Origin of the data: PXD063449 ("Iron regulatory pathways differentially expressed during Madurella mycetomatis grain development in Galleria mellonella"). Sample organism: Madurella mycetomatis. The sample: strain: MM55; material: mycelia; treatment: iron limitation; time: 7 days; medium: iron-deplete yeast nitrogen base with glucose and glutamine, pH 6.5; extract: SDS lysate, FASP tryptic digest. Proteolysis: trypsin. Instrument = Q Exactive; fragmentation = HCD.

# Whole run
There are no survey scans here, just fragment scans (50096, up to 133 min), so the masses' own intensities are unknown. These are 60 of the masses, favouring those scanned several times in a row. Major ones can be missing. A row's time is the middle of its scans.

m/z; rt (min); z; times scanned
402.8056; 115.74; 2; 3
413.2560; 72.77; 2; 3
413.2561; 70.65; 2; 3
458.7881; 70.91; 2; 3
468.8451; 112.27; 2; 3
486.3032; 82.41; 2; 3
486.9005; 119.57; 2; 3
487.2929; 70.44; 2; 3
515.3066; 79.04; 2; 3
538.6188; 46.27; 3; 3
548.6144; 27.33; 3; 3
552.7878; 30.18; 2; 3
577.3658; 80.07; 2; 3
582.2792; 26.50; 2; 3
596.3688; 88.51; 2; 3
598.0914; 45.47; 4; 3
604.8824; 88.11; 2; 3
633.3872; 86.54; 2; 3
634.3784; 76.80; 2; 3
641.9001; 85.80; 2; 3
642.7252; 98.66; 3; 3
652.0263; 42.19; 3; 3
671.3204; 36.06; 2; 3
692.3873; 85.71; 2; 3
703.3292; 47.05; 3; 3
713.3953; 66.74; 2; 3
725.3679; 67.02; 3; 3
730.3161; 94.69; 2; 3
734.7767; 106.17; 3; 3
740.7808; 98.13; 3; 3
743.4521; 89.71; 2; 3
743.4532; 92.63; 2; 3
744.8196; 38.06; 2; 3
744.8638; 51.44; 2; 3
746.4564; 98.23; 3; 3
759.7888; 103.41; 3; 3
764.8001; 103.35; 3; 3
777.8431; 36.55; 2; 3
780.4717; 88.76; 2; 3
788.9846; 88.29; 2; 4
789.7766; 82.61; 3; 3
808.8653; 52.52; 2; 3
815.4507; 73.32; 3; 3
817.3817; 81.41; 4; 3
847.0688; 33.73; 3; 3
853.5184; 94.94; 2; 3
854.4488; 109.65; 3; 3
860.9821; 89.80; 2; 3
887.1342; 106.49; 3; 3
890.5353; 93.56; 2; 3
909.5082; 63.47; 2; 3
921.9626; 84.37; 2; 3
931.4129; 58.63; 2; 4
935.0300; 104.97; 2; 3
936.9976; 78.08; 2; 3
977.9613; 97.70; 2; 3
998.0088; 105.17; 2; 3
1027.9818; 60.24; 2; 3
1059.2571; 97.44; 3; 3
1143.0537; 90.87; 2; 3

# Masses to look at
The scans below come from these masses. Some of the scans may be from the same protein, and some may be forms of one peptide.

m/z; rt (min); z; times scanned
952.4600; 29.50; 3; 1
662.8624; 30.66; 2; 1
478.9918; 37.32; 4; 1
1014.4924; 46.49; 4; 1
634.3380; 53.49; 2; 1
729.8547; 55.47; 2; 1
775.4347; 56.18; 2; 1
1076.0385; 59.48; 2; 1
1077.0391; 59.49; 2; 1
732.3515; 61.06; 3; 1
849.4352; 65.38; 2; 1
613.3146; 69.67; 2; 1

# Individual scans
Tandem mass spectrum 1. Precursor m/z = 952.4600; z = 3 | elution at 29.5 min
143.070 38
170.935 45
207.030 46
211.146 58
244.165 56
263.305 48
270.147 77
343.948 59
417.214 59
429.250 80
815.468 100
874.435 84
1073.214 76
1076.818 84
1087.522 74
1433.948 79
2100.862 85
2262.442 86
Peak assignments:
244.17: y2 +PK
429.25: y5 +GGA
874.44: y9
211.15: b2 +LP
270.15: PTA internal
Match: LPPSHPDYTSTVTSSPTAAASTQEGGAPK, 0.60

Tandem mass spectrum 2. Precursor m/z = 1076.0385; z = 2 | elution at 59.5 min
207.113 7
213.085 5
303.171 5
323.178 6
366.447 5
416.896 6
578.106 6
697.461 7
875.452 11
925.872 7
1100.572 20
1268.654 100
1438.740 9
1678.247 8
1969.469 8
Peak assignments:
875.45: y8
1100.57: y10 +PQ
1268.65: y12 +PA
1438.74: y14 +GI
207.11: a2
Match: AYLDSYGIPAPQGSTVNELR, 0.60

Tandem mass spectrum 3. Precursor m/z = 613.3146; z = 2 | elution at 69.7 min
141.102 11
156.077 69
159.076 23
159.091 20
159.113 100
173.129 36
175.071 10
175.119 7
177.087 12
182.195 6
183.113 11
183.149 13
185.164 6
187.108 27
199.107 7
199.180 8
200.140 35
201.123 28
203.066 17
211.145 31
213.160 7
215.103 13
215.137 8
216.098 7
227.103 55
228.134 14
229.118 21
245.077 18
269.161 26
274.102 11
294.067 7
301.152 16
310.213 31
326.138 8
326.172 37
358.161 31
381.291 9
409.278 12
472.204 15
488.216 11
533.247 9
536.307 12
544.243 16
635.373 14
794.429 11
Peak assignments: no assignments
Match: not identified

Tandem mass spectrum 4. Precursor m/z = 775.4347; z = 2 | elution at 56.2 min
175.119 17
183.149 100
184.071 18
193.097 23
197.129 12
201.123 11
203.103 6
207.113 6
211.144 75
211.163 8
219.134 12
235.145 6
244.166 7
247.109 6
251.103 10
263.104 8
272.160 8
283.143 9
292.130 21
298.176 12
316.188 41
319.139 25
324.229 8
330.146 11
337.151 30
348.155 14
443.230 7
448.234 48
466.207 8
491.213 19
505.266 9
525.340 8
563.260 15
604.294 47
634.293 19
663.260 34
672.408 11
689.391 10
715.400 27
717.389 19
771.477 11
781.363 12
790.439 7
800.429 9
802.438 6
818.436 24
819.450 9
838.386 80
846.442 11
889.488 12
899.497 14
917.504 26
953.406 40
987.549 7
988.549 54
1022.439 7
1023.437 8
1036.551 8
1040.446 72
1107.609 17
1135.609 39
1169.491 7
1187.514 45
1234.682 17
Peak assignments: no assignments
Match: not identified

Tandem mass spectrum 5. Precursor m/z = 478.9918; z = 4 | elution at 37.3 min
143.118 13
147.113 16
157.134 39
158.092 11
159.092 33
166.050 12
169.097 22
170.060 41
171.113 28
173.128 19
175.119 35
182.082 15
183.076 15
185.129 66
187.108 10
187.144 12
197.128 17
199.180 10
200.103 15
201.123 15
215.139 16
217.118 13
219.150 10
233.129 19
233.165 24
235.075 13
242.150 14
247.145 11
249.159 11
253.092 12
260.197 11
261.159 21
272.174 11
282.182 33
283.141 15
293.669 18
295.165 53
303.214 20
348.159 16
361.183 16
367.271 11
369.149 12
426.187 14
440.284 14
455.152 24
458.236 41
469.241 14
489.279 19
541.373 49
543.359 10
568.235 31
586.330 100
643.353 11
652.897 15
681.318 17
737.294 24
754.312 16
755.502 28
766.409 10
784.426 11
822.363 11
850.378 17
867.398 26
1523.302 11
Peak assignments:
147.11: y1 +K
303.21: y2 +R
489.28: y4 +AD
586.33: y5 +P
293.67: y5 2+
784.43: y7 +PT
754.31: b6
867.40: b7 +I
766.41: y7-H2O
272.17: a2
455.15: SDHD internal
159.09: imm W
Match: WLSDHDIPYPTPADRK isolated at M+2, 0.90

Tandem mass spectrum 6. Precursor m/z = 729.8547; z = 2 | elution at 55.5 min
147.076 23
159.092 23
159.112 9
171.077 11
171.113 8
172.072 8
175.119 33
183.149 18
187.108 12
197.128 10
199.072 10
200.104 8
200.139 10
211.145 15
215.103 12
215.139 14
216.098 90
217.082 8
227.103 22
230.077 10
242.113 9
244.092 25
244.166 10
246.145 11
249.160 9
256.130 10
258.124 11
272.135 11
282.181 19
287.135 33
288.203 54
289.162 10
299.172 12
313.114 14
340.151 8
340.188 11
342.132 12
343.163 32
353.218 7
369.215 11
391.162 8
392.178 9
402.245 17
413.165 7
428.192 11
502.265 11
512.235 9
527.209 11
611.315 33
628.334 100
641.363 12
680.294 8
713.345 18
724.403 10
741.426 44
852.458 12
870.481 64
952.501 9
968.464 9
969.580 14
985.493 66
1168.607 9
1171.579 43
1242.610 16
Peak assignments:
175.12: y1 +R
289.16: y2 +N
402.25: y3 +I
628.33: y5 +PE
741.43: y6 +L
870.48: y7 +E
985.49: y8 +D
1171.58: y9 +W
1242.61: y10 +A
216.10: b2 +TN
287.14: b3 +A
272.14: y2-NH3
611.32: y5-NH3
724.40: y6-NH3
852.46: y7-H2O
968.46: y8-NH3
199.07: b2-NH3
183.15: LP-CO internal
211.15: LP internal
227.10: PE internal
258.12: AW internal
340.19: ELP internal
159.09: imm W
Match: TNAWDELPEINR isolated at M+1, 0.99

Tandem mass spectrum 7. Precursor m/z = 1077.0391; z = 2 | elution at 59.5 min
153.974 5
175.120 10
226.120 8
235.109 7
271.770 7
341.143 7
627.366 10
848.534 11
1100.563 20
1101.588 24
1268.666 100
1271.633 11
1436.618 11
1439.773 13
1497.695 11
Peak assignments:
175.12: y1 +R
1100.56: y10
1268.67: y12 +PA
235.11: b2 +AY
226.12: PQ internal
Match: AYLDSYGIPAPQGSTVNELR isolated at M+2, 0.60

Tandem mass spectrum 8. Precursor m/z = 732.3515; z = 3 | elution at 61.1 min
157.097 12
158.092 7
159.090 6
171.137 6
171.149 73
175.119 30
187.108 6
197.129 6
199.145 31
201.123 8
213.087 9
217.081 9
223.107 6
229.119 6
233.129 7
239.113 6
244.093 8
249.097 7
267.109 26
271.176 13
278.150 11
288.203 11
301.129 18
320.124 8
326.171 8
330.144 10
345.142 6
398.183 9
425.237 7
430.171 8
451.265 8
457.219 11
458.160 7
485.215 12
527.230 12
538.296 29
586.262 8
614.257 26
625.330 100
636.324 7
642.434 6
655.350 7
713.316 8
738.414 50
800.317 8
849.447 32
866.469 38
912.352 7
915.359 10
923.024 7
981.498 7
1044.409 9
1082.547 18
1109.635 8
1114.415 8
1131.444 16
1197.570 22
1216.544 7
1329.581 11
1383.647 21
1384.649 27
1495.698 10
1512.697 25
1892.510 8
Peak assignments:
175.12: y1 +R
288.20: y2 +L
451.27: y3 +Y
538.30: y4 +S
625.33: y5 +S
738.41: y6 +L
866.47: y7 +Q
981.50: y8 +D
1082.55: y9 +T
1197.57: y10 +D
1383.65: y11 +W
1512.70: y12 +E
199.15: b2 +VV
1329.58: b11
158.09: y1-NH3
271.18: y2-NH3
849.45: y7-NH3
171.15: a2
187.11: VS internal
201.12: LS internal
217.08: DT internal
239.11: HE-CO internal
244.09: DQ internal
249.10: HE-H2O internal
267.11: HE internal
301.13: YH internal
345.14: TDQ internal
398.18: PYH internal
430.17: YHE internal
485.22: SPYH internal
159.09: imm W
1384.65: y11 isotope
Match: VVSPYHEWDTDQLSSYLR, 0.99

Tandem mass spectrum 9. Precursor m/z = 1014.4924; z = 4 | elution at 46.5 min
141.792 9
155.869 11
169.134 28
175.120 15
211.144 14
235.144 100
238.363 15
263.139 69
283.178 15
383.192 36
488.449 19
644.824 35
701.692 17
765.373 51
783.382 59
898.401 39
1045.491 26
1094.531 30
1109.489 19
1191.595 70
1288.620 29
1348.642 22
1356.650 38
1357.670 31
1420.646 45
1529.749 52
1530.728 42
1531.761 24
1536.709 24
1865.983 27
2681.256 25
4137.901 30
Peak assignments:
175.12: y1 +R
783.38: y6
898.40: y7 +D
1094.53: y9 +PV
1191.60: y10 +P
1288.62: y11 +P
644.82: y11 2+
1529.75: y14 +PSG
765.37: y14 2+
263.14: b2 +YV
383.19: y6-H2O 2+
235.14: a2
211.14: LP internal
Match: YVLPVGEPPRDQSGNFYGQQYQPSGPPPVDHSQQQR isolated at M+2, 0.55

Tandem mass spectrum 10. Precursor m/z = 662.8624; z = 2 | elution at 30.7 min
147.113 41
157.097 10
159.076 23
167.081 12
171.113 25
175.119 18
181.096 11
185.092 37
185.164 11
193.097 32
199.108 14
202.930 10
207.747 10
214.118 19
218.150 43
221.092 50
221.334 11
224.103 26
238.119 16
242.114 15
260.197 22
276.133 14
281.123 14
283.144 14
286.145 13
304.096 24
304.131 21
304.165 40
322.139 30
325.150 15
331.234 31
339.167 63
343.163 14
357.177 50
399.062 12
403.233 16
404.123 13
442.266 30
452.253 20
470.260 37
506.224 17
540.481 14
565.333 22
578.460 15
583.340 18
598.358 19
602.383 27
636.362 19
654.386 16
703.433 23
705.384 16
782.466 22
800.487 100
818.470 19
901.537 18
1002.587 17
Peak assignments:
147.11: y1 +K
218.15: y2 +A
331.23: y3 +L
602.38: y6 +GTI
703.43: y7 +T
800.49: y8 +P
901.54: y9 +T
1002.59: y10 +T
221.09: b2 +YG
322.14: b3 +T
442.27: y9-H2O 2+
304.13: b3-H2O
506.22: b5-H2O
193.10: a2
357.18: TPTG internal
470.26: PTGTI internal
583.34: PTGTIL internal
Match: YGTTTPTGTILAK isolated at M+1, 0.99

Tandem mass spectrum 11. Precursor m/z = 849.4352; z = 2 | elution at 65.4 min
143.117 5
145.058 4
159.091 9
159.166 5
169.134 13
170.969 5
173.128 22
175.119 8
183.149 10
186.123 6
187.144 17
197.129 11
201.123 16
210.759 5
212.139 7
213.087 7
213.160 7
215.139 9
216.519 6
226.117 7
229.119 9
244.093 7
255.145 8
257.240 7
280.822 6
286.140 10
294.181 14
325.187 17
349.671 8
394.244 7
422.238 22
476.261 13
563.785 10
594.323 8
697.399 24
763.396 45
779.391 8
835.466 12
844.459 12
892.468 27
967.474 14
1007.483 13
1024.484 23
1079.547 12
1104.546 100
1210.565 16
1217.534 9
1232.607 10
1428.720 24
Peak assignments:
175.12: y1 +R
779.39: y6
892.47: y7 +I
1007.48: y8 +D
1104.55: y9 +P
1232.61: y10 +Q
1428.72: y12 +PV
763.40: y13 2+ +P
594.32: b6
255.15: y2-NH3
294.18: PPV internal
325.19: PVQ internal
422.24: PPVQ internal
159.09: imm W
Match: TAPPVQPDIWSSFPR, 0.99

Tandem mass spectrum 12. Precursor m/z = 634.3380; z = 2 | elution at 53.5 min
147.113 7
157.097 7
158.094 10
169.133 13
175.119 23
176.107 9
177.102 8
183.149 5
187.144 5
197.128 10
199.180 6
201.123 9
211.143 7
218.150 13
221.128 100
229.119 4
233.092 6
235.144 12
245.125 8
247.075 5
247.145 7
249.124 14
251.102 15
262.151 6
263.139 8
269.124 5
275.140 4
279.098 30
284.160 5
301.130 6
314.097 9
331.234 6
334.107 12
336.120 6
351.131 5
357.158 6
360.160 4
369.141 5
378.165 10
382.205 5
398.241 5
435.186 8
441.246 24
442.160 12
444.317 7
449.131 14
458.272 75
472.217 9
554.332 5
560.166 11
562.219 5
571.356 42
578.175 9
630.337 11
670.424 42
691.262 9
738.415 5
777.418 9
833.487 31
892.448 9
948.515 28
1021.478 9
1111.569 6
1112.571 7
Peak assignments:
175.12: y1 +R
262.15: y2 +S
458.27: y4 +PV
571.36: y5 +I
670.42: y6 +V
833.49: y7 +Y
948.52: y8 +D
1111.57: y9 +Y
157.10: b2 +GV
435.19: b4 +YD
158.09: y1-NH3
245.13: y2-NH3
441.25: y4-NH3
554.33: y5-NH3
284.16: PVS internal
378.17: VYD internal
442.16: YDY internal
1112.57: y9 isotope
Match: GVYDYVIPVSR, 0.99

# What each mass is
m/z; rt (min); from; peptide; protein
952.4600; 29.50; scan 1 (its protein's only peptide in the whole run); LPPSHPDYTSTVTSSPTAAASTQEGGAPK (uncertain); Riboflavin kinase (A0A175W1H3), if the peptide is right (rests on one peptide)
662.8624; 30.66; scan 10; YGTTTPTGTILAK isolated at M+1; Stress response protein ish1 (A0A175W9X7)
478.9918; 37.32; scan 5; WLSDHDIPYPTPADRK isolated at M+2; Stress response protein ish1 (A0A175W9X7)
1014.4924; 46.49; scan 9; YVLPVGEPPRDQSGNFYGQQYQPSGPPPVDHSQQQR isolated at M+2 (uncertain); glycogenin glucosyltransferase (A0A175WEP3), if the peptide is right
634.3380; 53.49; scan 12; GVYDYVIPVSR; glycogenin glucosyltransferase (A0A175WEP3)
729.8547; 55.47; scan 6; TNAWDELPEINR isolated at M+1; glycogenin glucosyltransferase (A0A175WEP3)
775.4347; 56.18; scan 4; not assigned; -
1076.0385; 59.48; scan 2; AYLDSYGIPAPQGSTVNELR (uncertain); Stress response protein ish1 (A0A175W9X7), if the peptide is right
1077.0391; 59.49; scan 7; AYLDSYGIPAPQGSTVNELR isolated at M+2 (uncertain); Stress response protein ish1 (A0A175W9X7), if the peptide is right
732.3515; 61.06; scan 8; VVSPYHEWDTDQLSSYLR; Stress response protein ish1 (A0A175W9X7)
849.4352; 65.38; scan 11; TAPPVQPDIWSSFPR; glycogenin glucosyltransferase (A0A175WEP3)
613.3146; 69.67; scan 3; not assigned; -

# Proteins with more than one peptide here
- Scans 5, 8 and 10: 3 peptides of Stress response protein ish1 (MMYC01_202679, A0A175W9X7). These scans cover residues 39-54, 68-85 and 493-505 of its 548 residues. Scans 2 and 7 may belong here too.
- Scans 6, 11 and 12: 3 peptides of glycogenin glucosyltransferase (MMYC01_201449, A0A175WEP3). These scans cover residues 58-68 and 533-559 of its 802 residues. Scan 9 may belong here too.